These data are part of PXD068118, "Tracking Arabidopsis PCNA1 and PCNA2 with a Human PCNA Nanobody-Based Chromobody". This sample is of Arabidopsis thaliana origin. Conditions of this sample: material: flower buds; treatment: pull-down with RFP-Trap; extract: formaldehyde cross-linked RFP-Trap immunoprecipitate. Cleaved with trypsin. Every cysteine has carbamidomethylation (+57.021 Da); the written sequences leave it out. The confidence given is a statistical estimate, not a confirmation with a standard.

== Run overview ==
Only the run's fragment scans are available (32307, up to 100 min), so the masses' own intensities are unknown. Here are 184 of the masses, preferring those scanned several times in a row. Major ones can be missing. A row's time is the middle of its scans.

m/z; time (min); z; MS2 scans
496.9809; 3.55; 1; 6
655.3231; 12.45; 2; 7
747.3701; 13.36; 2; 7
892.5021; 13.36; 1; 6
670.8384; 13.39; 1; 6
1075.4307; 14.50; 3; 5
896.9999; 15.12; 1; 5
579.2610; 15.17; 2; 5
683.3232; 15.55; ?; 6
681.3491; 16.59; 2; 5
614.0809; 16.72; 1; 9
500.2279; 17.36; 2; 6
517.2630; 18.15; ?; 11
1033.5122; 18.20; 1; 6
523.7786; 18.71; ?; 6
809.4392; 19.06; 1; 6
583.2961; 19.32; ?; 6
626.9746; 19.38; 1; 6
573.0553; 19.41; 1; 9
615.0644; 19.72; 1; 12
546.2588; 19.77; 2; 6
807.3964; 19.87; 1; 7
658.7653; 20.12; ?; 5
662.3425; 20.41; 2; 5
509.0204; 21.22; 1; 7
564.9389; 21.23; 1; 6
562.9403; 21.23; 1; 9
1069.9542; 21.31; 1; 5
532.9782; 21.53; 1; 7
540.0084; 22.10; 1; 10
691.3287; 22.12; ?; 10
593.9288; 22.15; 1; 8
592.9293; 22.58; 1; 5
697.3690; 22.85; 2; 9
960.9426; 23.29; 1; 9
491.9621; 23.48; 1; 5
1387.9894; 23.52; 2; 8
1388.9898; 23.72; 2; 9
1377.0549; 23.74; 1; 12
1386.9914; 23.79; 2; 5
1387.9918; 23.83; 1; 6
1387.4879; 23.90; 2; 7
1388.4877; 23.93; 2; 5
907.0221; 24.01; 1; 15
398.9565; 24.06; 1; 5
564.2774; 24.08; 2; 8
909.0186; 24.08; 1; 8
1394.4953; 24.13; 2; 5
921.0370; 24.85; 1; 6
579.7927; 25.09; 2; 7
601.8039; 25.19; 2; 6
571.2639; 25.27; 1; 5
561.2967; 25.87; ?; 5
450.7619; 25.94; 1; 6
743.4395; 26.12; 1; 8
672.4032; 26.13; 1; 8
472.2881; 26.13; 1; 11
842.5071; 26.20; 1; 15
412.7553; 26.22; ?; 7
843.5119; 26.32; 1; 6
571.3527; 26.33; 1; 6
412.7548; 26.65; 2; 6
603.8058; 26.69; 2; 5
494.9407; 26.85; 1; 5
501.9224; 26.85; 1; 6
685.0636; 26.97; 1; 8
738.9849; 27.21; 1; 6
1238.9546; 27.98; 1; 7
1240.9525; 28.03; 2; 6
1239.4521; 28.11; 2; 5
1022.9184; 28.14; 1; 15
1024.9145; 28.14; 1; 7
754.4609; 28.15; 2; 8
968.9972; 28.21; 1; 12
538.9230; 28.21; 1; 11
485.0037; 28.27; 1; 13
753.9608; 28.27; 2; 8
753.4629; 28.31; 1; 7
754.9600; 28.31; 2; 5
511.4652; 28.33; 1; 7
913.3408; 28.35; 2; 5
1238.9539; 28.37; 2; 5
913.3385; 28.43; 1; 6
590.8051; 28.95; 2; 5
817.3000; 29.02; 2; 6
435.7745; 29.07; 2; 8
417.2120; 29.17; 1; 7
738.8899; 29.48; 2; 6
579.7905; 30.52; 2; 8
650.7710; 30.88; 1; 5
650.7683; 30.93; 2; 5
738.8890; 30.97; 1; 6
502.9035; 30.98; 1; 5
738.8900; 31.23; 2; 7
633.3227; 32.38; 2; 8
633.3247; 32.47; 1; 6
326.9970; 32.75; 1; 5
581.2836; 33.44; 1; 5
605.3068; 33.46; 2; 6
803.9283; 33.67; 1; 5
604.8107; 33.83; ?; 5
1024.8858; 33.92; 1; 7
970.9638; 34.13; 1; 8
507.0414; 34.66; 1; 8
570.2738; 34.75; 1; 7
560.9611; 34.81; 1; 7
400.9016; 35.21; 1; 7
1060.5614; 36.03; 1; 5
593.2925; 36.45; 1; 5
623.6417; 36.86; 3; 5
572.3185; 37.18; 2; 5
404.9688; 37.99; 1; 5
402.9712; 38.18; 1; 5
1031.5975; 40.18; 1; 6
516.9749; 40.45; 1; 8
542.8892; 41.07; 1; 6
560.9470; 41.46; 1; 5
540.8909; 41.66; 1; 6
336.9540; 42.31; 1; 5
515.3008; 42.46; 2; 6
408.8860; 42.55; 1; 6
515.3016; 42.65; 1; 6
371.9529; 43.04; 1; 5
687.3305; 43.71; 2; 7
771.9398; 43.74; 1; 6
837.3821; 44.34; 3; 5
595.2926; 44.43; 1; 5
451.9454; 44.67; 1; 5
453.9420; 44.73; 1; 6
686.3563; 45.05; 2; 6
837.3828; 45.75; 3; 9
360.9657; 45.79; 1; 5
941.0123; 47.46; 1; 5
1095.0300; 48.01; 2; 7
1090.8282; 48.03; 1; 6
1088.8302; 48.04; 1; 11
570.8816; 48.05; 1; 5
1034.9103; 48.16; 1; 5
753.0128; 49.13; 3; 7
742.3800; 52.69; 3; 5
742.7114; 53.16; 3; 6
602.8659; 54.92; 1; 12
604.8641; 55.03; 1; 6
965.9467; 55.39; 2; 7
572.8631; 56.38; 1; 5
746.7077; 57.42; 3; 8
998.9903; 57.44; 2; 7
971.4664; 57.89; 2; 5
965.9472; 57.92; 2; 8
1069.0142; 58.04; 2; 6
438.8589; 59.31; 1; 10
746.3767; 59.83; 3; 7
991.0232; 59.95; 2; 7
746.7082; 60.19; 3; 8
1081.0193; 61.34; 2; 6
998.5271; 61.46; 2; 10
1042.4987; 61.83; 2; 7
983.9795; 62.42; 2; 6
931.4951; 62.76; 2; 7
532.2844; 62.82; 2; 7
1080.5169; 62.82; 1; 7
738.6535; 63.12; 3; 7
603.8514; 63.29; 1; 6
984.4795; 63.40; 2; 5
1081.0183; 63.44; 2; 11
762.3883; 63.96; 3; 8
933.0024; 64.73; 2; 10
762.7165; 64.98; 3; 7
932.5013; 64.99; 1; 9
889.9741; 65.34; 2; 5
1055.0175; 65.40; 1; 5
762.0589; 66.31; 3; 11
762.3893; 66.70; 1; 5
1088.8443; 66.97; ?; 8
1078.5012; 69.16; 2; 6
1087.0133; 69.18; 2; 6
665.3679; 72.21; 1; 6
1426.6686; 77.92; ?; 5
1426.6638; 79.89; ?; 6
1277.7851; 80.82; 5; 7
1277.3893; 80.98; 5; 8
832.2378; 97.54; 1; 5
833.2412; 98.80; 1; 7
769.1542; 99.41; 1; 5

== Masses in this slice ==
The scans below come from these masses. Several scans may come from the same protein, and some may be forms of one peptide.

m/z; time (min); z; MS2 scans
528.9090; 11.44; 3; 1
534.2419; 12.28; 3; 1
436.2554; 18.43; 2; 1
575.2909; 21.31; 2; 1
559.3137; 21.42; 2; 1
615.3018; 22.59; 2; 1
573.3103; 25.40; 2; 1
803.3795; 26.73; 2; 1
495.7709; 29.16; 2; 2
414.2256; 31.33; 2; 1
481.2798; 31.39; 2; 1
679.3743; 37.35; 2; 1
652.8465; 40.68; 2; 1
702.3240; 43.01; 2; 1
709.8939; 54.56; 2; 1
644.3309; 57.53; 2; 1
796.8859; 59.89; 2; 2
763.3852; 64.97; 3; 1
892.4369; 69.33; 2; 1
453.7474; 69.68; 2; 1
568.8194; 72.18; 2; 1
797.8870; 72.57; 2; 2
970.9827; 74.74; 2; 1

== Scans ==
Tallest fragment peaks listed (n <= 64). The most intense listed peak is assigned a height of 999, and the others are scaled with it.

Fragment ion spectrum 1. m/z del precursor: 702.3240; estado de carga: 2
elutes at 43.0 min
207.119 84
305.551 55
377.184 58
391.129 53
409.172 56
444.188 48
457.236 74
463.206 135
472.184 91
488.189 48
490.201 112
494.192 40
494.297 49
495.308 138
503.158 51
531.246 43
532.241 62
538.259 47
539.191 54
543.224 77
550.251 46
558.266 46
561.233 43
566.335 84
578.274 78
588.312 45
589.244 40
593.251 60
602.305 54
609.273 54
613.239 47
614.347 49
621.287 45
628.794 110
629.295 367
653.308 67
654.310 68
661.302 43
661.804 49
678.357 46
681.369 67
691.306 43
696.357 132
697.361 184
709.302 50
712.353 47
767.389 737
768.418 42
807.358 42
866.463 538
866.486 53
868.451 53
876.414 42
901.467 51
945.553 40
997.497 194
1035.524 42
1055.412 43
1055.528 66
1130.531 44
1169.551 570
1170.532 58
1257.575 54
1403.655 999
Fragment ions: {"391.129": "int(SN(deam)GM)", "494.297": "y4", "628.794": "y12(2+)", "696.357": "y6", "767.389": "y7", "866.463": "y8", "997.497": "y9", "1055.412": "b10-H2O", "1169.551": "y11", "1403.655": "precursor"}
Candidate: FSN(deam)GMVASDYLAK - 0.98

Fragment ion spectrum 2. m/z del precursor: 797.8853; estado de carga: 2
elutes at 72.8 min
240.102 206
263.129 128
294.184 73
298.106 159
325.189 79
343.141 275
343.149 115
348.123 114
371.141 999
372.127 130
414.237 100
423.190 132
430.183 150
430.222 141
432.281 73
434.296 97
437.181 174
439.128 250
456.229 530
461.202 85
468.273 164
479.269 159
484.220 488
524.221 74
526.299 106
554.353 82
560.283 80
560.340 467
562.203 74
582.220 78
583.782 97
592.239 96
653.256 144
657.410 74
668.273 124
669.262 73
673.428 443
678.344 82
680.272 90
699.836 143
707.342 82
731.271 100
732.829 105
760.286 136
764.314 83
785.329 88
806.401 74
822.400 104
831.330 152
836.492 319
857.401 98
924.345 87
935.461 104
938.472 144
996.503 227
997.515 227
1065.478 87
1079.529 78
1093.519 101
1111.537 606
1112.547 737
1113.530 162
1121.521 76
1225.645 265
Fragment ions: {"240.102": "b2", "343.141": "a3", "371.141": "b3", "414.237": "int(QTLA)", "432.281": "y4", "439.128": "int(DCY)", "456.229": "a4", "484.220": "b4", "560.340": "y5", "582.220": "b5-NH3", "673.428": "y6", "678.344": "y11(2+)", "836.492": "y7", "996.503": "y8", "997.515": "y8 iso1", "1093.519": "y9-H2O", "1111.537": "y9", "1112.547": "y9 iso1"}
Candidate: (pyro)-QQMIDCYIQTLAK - 0.99

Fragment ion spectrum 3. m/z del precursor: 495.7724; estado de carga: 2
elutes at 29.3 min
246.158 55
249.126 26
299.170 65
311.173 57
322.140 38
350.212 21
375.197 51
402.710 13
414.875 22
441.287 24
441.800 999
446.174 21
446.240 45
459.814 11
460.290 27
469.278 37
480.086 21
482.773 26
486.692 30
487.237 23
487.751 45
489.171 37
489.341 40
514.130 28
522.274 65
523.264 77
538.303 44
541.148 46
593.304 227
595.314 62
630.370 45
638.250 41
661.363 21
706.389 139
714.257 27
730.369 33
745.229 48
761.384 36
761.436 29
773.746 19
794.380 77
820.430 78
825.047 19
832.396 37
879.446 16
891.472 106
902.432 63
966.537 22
Fragment ions: {"246.158": "y2", "299.170": "int(ANL)", "375.197": "y3", "446.240": "y8(2+)", "469.278": "b5", "522.274": "y4", "593.304": "y5", "706.389": "y6", "820.430": "y7", "891.472": "y8"}
Candidate: VANLAFEAR - 0.99

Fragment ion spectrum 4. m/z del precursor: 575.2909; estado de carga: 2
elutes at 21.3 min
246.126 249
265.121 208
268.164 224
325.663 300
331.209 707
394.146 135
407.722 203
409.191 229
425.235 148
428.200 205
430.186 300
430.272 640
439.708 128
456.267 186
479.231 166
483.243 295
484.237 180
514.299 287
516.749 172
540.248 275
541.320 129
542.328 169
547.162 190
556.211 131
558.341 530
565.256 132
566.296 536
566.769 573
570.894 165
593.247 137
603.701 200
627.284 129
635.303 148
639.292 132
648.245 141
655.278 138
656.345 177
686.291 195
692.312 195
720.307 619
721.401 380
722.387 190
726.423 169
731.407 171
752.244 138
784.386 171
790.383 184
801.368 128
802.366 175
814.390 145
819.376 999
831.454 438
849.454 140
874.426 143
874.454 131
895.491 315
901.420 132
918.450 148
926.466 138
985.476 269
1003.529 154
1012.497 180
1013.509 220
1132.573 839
Fragment ions: {"331.209": "y3", "425.235": "y7(2+)", "430.272": "y4", "479.231": "b8-H2O(2+)", "541.320": "y5-NH3", "558.341": "y5", "566.296": "precursor-H2O(2+)", "692.312": "a5", "720.307": "b5", "721.401": "y6", "801.368": "b6-H2O", "802.366": "b6-NH3", "819.376": "b6", "849.454": "y7", "901.420": "b7-NH3", "918.450": "b7", "985.476": "y8-NH3"}
Candidate: FH(ox)QYQVVGR - 0.70

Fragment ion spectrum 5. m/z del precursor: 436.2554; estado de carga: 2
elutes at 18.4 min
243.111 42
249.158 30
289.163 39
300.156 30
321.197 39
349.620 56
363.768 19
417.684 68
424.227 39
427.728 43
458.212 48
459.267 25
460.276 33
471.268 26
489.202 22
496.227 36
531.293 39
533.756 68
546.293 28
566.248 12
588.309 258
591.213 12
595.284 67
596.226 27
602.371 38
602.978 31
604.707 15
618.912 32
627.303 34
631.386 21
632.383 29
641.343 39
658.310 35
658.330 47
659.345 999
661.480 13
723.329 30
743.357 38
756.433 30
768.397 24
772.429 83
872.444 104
Fragment ions: {"289.163": "y2", "300.156": "int(EGL)", "459.267": "y4", "588.309": "y5", "659.345": "y6", "772.429": "y7"}
Candidate: VLAEGLNR - 0.99

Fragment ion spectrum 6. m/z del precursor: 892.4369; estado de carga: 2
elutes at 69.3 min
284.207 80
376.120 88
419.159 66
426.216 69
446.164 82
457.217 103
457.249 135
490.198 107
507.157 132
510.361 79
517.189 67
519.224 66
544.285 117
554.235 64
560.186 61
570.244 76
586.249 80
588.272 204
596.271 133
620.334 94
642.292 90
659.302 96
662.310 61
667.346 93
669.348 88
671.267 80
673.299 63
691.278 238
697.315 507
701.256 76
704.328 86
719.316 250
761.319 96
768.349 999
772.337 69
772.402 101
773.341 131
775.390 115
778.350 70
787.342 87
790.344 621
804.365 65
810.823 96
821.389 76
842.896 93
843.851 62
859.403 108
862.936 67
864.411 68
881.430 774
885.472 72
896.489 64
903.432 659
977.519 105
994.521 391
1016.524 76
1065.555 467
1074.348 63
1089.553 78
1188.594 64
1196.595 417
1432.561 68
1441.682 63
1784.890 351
Fragment ions: {"376.120": "int(MDE)", "507.157": "int(MDEM)", "588.272": "b5", "596.271": "y4", "697.315": "y5", "719.316": "b6", "768.349": "y6", "772.337": "b7-H2O", "790.344": "b7", "842.896": "y14(2+)", "864.411": "y7-NH3", "881.430": "y7", "903.432": "b8", "994.521": "y8", "1016.524": "b9", "1065.555": "y9", "1188.594": "b11", "1196.595": "y10"}
Candidate: VLMDEMAIIATEEYR - 0.99

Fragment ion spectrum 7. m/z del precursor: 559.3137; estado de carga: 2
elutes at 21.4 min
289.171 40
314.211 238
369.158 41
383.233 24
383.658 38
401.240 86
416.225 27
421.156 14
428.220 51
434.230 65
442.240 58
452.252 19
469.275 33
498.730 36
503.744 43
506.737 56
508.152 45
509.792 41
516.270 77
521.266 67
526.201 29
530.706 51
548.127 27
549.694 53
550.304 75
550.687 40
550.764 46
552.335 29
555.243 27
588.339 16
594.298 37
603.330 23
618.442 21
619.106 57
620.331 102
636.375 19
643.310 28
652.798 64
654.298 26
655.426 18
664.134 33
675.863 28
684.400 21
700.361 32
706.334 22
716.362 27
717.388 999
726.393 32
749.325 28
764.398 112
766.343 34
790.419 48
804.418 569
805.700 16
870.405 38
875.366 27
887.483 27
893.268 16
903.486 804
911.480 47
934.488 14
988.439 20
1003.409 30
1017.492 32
Fragment ions: {"314.211": "b3", "383.233": "b4-H2O", "401.240": "b4", "416.225": "y4-H2O", "434.230": "y4", "452.252": "y9(2+)", "521.266": "y5", "550.304": "precursor-H2O(2+)", "620.331": "y6", "684.400": "b7", "700.361": "y7-NH3", "717.388": "y7", "804.418": "y8", "903.486": "y9"}
Candidate: TIVSPVSGTTR - 0.99

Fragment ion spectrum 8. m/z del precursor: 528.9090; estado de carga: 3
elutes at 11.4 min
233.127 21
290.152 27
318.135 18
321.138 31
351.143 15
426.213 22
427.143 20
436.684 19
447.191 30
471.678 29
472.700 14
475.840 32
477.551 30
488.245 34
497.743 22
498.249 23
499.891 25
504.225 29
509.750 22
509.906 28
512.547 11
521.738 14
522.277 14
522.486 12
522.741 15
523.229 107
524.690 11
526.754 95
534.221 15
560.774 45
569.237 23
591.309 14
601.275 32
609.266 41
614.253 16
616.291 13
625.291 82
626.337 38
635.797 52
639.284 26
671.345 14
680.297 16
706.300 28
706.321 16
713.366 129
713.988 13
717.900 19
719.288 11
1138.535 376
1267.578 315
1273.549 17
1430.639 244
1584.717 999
Fragment ions: {"290.152": "a3", "436.684": "b9(2+)", "447.191": "b4", "477.551": "y14(3+)", "497.743": "y10(2+)", "498.249": "y10(2+) iso1", "509.906": "y15(3+)", "522.277": "y5-NH3", "523.229": "precursor-NH3(3+)", "534.221": "b5", "560.774": "y12-H2O(2+)", "625.291": "y13-H2O(2+)", "626.337": "y6", "713.366": "y7", "1138.535": "y12", "1267.578": "y13", "1273.549": "b14", "1430.639": "y14", "1584.717": "precursor"}
Candidate: GPYESGSGHSSGLGHR - 0.99

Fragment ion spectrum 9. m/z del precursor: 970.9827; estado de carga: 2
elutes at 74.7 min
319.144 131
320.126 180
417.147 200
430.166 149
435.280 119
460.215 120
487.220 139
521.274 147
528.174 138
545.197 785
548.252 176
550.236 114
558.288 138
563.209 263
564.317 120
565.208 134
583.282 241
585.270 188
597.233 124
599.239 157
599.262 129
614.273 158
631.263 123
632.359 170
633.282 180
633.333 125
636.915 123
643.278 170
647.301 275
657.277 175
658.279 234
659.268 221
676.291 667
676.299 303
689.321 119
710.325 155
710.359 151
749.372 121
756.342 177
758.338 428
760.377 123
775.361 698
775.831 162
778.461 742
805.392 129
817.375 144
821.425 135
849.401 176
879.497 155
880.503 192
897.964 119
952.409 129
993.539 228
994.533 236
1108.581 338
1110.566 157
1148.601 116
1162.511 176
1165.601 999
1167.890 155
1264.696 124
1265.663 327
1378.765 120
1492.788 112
Fragment ions: {"430.166": "b4-H2O", "545.197": "b5-H2O", "563.209": "b5", "658.279": "b6-H2O", "659.268": "b6-NH3", "676.291": "b6", "758.338": "b7-NH3", "775.361": "b7", "778.461": "y6", "879.497": "y7", "880.503": "y7 iso1", "994.533": "y8", "1108.581": "y9", "1162.511": "b11", "1165.601": "y10", "1492.788": "y13"}
Candidate: EGNFDLVGNN(deam)TPVFFIR picked at isotope +1 - 0.90

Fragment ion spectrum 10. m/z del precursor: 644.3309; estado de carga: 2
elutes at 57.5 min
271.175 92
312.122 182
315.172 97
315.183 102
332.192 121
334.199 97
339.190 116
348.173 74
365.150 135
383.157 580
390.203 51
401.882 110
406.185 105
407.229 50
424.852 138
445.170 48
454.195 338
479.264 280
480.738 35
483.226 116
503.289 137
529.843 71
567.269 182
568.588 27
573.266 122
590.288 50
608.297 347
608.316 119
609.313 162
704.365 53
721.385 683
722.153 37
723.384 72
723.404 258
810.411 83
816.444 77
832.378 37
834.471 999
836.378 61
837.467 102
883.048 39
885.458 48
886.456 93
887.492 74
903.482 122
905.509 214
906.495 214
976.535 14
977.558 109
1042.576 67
Fragment ions: {"312.122": "b3", "315.172": "y3-NH3", "332.192": "y3", "365.150": "b4-H2O", "383.157": "b4", "390.203": "int(IEF)", "454.195": "b5", "479.264": "y4", "503.289": "int(LIEF)", "567.269": "b6", "590.288": "y5-H2O", "608.297": "y5", "704.365": "y6-NH3", "721.385": "y6", "834.471": "y7", "887.492": "y8-H2O", "905.509": "y8", "976.535": "y9"}
Candidate: (pyro)-QAEAALIEFQGK - 0.99

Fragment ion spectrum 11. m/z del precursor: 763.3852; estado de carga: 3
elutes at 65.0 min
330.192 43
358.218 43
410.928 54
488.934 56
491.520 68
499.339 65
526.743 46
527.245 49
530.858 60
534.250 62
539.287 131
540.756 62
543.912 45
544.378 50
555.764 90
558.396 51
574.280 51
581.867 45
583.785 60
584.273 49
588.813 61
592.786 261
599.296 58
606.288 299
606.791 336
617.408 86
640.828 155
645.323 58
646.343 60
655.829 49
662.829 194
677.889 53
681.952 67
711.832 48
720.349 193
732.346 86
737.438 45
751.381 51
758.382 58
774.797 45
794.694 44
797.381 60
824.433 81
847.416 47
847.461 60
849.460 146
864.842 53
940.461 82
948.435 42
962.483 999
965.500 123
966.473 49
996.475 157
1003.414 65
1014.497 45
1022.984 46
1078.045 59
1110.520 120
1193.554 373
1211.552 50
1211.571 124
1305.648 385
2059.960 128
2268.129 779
Fragment ions: no ion series assigned
Candidate: none found

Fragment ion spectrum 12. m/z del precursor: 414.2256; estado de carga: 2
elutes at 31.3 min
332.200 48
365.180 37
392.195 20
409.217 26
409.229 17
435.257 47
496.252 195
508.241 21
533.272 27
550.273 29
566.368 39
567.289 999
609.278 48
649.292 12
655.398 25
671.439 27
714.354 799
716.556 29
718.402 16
Fragment ions: {"332.200": "b3", "392.195": "y3-NH3", "409.217": "y3", "496.252": "y4", "567.289": "y5", "714.354": "y6"}
Candidate: LFASSFR - 0.99

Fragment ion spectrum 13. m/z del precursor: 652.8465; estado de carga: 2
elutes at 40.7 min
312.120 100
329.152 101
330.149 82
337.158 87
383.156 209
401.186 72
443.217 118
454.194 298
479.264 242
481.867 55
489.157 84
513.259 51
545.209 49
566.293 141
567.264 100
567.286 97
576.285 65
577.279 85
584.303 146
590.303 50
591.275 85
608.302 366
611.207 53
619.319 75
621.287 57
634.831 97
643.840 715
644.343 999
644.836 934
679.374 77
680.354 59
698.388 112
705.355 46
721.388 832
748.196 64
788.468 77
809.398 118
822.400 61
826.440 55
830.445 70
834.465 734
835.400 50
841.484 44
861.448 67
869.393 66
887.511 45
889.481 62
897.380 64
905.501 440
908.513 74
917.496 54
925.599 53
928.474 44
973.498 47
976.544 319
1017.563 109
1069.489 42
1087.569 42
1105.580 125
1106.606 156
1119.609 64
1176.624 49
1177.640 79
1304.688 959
Compared with scan 10, the neutral mass is about 17.03 Da heavier. Recurring here: scan 10's y4, y5, y6, y7, y8 and y9. Shifted by that mass: that scan's b3 to 329.152, b6 to 584.303.
Fragment ions: {"312.120": "b3-NH3", "329.152": "b3", "383.156": "b4-NH3", "454.194": "b5-NH3", "479.264": "y4", "566.293": "b6-H2O", "567.286": "b6-NH3", "584.303": "b6", "590.303": "y5-H2O", "591.275": "y5-NH3", "608.302": "y5", "643.840": "precursor-H2O(2+)", "644.343": "precursor-NH3(2+)", "679.374": "b7-H2O", "680.354": "b7-NH3", "721.388": "y6", "809.398": "b8-NH3", "826.440": "b8", "834.465": "y7", "887.511": "y8-H2O", "905.501": "y8", "973.498": "b9", "976.544": "y9", "1087.569": "y10-H2O", "1105.580": "y10", "1176.624": "y11", "1304.688": "precursor"}
Candidate: QAEAALIEFQGK - 0.99

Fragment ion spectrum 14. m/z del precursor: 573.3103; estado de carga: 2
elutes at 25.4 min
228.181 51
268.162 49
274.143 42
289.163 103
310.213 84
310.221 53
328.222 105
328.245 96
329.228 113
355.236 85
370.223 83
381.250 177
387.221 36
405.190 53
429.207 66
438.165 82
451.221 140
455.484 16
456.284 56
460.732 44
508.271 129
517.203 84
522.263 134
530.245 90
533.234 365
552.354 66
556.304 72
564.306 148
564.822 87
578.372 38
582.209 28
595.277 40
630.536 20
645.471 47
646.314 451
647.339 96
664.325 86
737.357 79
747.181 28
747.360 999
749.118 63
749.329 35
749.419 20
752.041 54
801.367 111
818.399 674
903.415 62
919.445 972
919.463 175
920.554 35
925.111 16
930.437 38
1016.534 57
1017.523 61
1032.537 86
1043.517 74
Fragment ions: {"289.163": "y2", "310.213": "b3-H2O", "328.222": "b3", "381.250": "b4-H2O", "387.221": "int(LTAT)", "451.221": "y8-H2O(2+)", "533.234": "y4", "564.306": "precursor-H2O(2+)", "646.314": "y5", "747.360": "y6", "801.367": "y7-NH3", "818.399": "y7", "919.445": "y8", "1032.537": "y9"}
Candidate: ILTATIEN(deam)NR - 0.80; else ILTATIENN(deam)R - 0.15

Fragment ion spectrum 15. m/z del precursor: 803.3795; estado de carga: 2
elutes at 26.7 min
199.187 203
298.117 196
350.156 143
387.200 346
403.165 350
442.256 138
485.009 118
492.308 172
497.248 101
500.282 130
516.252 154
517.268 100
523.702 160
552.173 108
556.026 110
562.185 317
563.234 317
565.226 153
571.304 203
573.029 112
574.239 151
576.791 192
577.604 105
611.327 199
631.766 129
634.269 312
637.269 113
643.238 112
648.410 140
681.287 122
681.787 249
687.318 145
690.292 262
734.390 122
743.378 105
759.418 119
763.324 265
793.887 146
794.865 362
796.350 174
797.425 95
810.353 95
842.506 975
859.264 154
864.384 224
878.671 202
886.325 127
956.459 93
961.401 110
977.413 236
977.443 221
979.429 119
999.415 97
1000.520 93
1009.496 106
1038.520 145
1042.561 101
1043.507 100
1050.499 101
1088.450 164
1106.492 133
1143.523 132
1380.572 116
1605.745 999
Fragment ions: {"387.200": "b3", "403.165": "int(CLE)", "500.282": "b4", "563.234": "y5", "611.327": "b5-H2O", "634.269": "y6", "681.287": "y12-H2O(2+)", "681.787": "y12-NH3(2+)", "690.292": "y12(2+)", "743.378": "b6", "794.865": "precursor-NH3(2+)", "977.413": "y9", "1043.507": "b9", "1088.450": "y10-H2O", "1605.745": "precursor"}
Candidate: LICLENTQANCGGR - 0.99

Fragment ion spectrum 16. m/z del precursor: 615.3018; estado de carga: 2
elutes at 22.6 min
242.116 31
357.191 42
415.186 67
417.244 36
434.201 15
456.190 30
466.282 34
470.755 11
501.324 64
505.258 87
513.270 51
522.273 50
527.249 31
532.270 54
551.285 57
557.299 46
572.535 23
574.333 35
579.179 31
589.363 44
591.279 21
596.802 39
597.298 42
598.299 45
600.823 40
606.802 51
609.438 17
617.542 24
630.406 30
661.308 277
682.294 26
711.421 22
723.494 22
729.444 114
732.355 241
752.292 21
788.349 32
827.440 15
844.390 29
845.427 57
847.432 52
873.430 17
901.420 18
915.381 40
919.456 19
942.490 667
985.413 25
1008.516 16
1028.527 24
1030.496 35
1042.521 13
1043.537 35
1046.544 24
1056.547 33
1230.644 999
Fragment ions: {"417.244": "y3", "513.270": "y9-H2O(2+)", "522.273": "y9(2+)", "532.270": "y4", "551.285": "b6-H2O", "606.802": "precursor-NH3(2+)", "661.308": "y5", "732.355": "y6", "827.440": "y7-H2O", "845.427": "y7", "942.490": "y8", "1043.537": "y9"}
Candidate: ADTPIAEN(deam)EIR - 0.99

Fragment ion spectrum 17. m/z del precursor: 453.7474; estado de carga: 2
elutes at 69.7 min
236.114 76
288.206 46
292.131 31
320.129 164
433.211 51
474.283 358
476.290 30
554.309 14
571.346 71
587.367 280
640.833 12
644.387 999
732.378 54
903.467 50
Fragment ions: {"288.206": "y2", "292.131": "a3", "320.129": "b3", "433.211": "b4", "474.283": "y3", "587.367": "y4", "644.387": "y5", "732.378": "b6"}
Candidate: N(deam)FGIWLR - 0.98

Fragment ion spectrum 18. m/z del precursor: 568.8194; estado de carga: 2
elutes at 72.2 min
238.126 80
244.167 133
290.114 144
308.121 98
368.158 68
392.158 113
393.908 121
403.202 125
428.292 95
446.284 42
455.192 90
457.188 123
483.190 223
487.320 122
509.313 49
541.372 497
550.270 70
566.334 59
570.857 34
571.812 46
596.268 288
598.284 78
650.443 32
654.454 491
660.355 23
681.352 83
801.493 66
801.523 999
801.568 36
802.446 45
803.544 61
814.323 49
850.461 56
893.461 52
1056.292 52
Fragment ions: {"244.167": "y2", "308.121": "a3", "368.158": "int(GYF)", "428.292": "y4", "455.192": "a4", "483.190": "b4", "541.372": "y5", "596.268": "b5", "654.454": "y6", "801.523": "y7", "893.461": "b8"}
Candidate: N(deam)GYFLLLAPK - 0.98

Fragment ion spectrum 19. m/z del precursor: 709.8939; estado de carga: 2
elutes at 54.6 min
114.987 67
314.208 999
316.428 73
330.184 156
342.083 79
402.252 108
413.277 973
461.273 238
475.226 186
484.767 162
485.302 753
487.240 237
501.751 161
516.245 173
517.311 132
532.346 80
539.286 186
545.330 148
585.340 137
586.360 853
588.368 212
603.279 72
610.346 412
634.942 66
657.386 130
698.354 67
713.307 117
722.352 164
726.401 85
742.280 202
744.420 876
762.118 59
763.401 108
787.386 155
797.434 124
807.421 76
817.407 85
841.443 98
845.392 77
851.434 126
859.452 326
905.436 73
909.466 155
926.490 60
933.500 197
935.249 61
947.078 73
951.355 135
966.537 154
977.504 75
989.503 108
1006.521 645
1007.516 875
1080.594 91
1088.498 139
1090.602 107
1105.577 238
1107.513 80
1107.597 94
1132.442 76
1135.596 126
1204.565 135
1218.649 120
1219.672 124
Fragment ions: {"314.208": "b3", "413.277": "b4", "485.302": "y5", "586.360": "y6", "657.386": "y7", "726.401": "y8-H2O", "744.420": "y8", "841.443": "y9-H2O", "859.452": "y9", "989.503": "y10-NH3", "1006.521": "y10", "1105.577": "y11", "1218.649": "y12"}
Candidate: TVLVFDSATPIAGK - 0.99

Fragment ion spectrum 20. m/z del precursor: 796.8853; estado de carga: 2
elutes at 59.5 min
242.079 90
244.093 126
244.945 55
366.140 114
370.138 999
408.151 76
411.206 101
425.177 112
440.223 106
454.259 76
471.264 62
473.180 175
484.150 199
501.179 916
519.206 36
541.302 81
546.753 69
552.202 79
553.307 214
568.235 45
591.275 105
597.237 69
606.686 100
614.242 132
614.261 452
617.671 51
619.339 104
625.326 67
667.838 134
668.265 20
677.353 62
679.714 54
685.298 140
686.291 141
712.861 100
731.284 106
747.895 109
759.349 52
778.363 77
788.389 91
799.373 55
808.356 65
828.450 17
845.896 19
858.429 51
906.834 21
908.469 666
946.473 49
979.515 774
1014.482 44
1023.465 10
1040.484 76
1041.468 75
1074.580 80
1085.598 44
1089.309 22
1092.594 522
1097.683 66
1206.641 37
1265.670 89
Fragment ions: {"242.079": "b3", "244.093": "int(NE)", "370.138": "b4", "473.180": "a5", "484.150": "b5-NH3", "501.179": "b5", "597.237": "b6-NH3", "614.261": "b6", "667.838": "y11-NH3(2+)", "668.265": "b7-NH3", "685.298": "b7", "778.363": "y6-NH3", "908.469": "y7", "979.515": "y8", "1023.465": "b10-H2O", "1041.468": "b10", "1074.580": "y9-H2O", "1092.594": "y9"}
Candidate: SN(-nh3)GQMLAINEIYEK - 0.20; else SNGQ(-nh3)MLAINEIYEK - 0.20

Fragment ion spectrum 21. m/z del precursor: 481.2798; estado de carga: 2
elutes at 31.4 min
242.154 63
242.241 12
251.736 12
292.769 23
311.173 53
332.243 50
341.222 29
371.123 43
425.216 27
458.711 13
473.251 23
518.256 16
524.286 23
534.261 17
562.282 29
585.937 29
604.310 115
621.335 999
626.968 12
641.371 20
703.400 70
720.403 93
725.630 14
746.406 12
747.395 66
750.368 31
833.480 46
Fragment ions: {"242.154": "b3", "311.173": "y5(2+)", "341.222": "b4", "425.216": "y3", "524.286": "y4", "604.310": "y5-NH3", "621.335": "y5", "720.403": "y6", "833.480": "y7"}
Candidate: AGIVPVSYR - 0.99

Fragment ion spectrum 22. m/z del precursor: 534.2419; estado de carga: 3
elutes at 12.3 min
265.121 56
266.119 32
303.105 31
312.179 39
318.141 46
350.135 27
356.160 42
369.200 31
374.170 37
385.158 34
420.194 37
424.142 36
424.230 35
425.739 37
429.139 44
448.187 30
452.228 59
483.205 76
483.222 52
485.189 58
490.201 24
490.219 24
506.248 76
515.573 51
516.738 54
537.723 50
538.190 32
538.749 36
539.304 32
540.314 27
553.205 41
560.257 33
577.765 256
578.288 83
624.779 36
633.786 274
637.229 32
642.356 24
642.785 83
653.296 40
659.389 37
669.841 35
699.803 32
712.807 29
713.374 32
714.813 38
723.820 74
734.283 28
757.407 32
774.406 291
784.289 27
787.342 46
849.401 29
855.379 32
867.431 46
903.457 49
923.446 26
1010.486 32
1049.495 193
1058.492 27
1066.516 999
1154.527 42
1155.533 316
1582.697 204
Fragment ions: {"312.179": "y2", "318.141": "b3", "369.200": "y3", "539.304": "y5", "577.765": "y12(2+)", "633.786": "y13-NH3(2+)", "713.374": "y7", "714.813": "y14-H2O(2+)", "723.820": "y14(2+)", "849.401": "y8-NH3", "923.446": "y9", "1010.486": "y10", "1049.495": "y11-H2O", "1154.527": "y12"}
Candidate: GPYESGSGH(ox)SSGLGHR - 0.75

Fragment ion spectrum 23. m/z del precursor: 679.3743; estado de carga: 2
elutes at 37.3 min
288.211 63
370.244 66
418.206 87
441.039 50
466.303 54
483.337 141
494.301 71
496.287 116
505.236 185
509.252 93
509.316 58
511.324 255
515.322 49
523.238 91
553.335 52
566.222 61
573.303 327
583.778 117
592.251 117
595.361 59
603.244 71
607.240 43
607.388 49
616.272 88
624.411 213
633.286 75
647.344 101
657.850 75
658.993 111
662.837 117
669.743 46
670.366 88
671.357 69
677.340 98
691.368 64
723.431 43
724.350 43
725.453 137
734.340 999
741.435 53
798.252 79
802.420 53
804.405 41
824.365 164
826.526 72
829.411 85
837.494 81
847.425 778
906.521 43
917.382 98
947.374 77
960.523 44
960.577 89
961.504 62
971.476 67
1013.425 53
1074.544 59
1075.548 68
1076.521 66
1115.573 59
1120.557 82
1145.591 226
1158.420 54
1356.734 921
Fragment ions: {"418.206": "y4", "494.301": "b5-NH3", "505.236": "y5", "511.324": "b5", "573.303": "y11(2+)", "607.388": "b6-NH3", "616.272": "y6-NH3", "624.411": "b6", "633.286": "y6", "670.366": "precursor-H2O(2+)", "725.453": "b7", "734.340": "y7", "829.411": "y8-H2O", "847.425": "y8", "960.523": "y9", "1074.544": "y10", "1075.548": "y10 iso1", "1145.591": "y11"}
Candidate: LVANLITQSGADR - 0.99

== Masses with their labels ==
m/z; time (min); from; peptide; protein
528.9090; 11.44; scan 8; GPYESGSGHSSGLGHR; HRNR of Homo sapiens, a contaminant
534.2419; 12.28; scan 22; GPYESGSGH(ox)SSGLGHR (uncertain); HRNR of Homo sapiens, a contaminant, if the peptide is right
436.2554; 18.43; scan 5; VLAEGLNR; THA2
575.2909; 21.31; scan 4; FH(ox)QYQVVGR (uncertain); RPL18AB (or a close relative), if the peptide is right
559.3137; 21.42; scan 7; TIVSPVSGTTR; GTPase Der (A0A178VLJ5)
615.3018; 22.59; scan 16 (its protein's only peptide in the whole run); ADTPIAEN(deam)EIR; T20H2.2 (rests on one peptide)
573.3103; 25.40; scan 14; ILTATIEN(deam)NR (site uncertain); -
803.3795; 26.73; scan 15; LICLENTQANCGGR; THA2
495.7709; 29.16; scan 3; VANLAFEAR; hypothetical protein (A0A654FMW9)
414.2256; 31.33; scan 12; LFASSFR; rpl20
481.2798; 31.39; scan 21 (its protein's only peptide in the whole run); AGIVPVSYR; EXPA10 (or a close relative) (rests on one peptide)
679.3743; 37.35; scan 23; LVANLITQSGADR; PRS5
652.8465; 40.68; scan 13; QAEAALIEFQGK; hypothetical protein (A0A654FMW9)
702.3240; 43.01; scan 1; FSN(deam)GMVASDYLAK; APG
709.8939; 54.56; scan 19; TVLVFDSATPIAGK; SBT3.13
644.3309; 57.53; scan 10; (pyro)-QAEAALIEFQGK; hypothetical protein (A0A654FMW9)
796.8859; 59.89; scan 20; SN(-nh3)GQMLAINEIYEK (only a guess); RPL18AB, if the peptide is right
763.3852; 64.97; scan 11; not assigned; -
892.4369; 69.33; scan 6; VLMDEMAIIATEEYR; phosphoenolpyruvate carboxylase (A0A7G2EJX0)
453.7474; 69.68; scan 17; N(deam)FGIWLR; RPL18AB (or a close relative)
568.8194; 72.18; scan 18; N(deam)GYFLLLAPK; AGP31
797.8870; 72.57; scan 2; (pyro)-QQMIDCYIQTLAK; MORF2
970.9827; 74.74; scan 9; EGNFDLVGNN(deam)TPVFFIR picked at isotope +1; CAT3

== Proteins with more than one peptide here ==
- Scans 3, 10 and 13: 2 peptides of hypothetical protein (AN1_LOCUS17500, A0A654FMW9). These scans cover residues 193-201 and 243-254 of its 304 residues.
- Scans 5 and 15: 2 peptides of Probable low-specificity L-threonine aldolase 2 (THA2, Q9FPH3). These scans cover residues 143-156 and 272-279 of its 355 residues.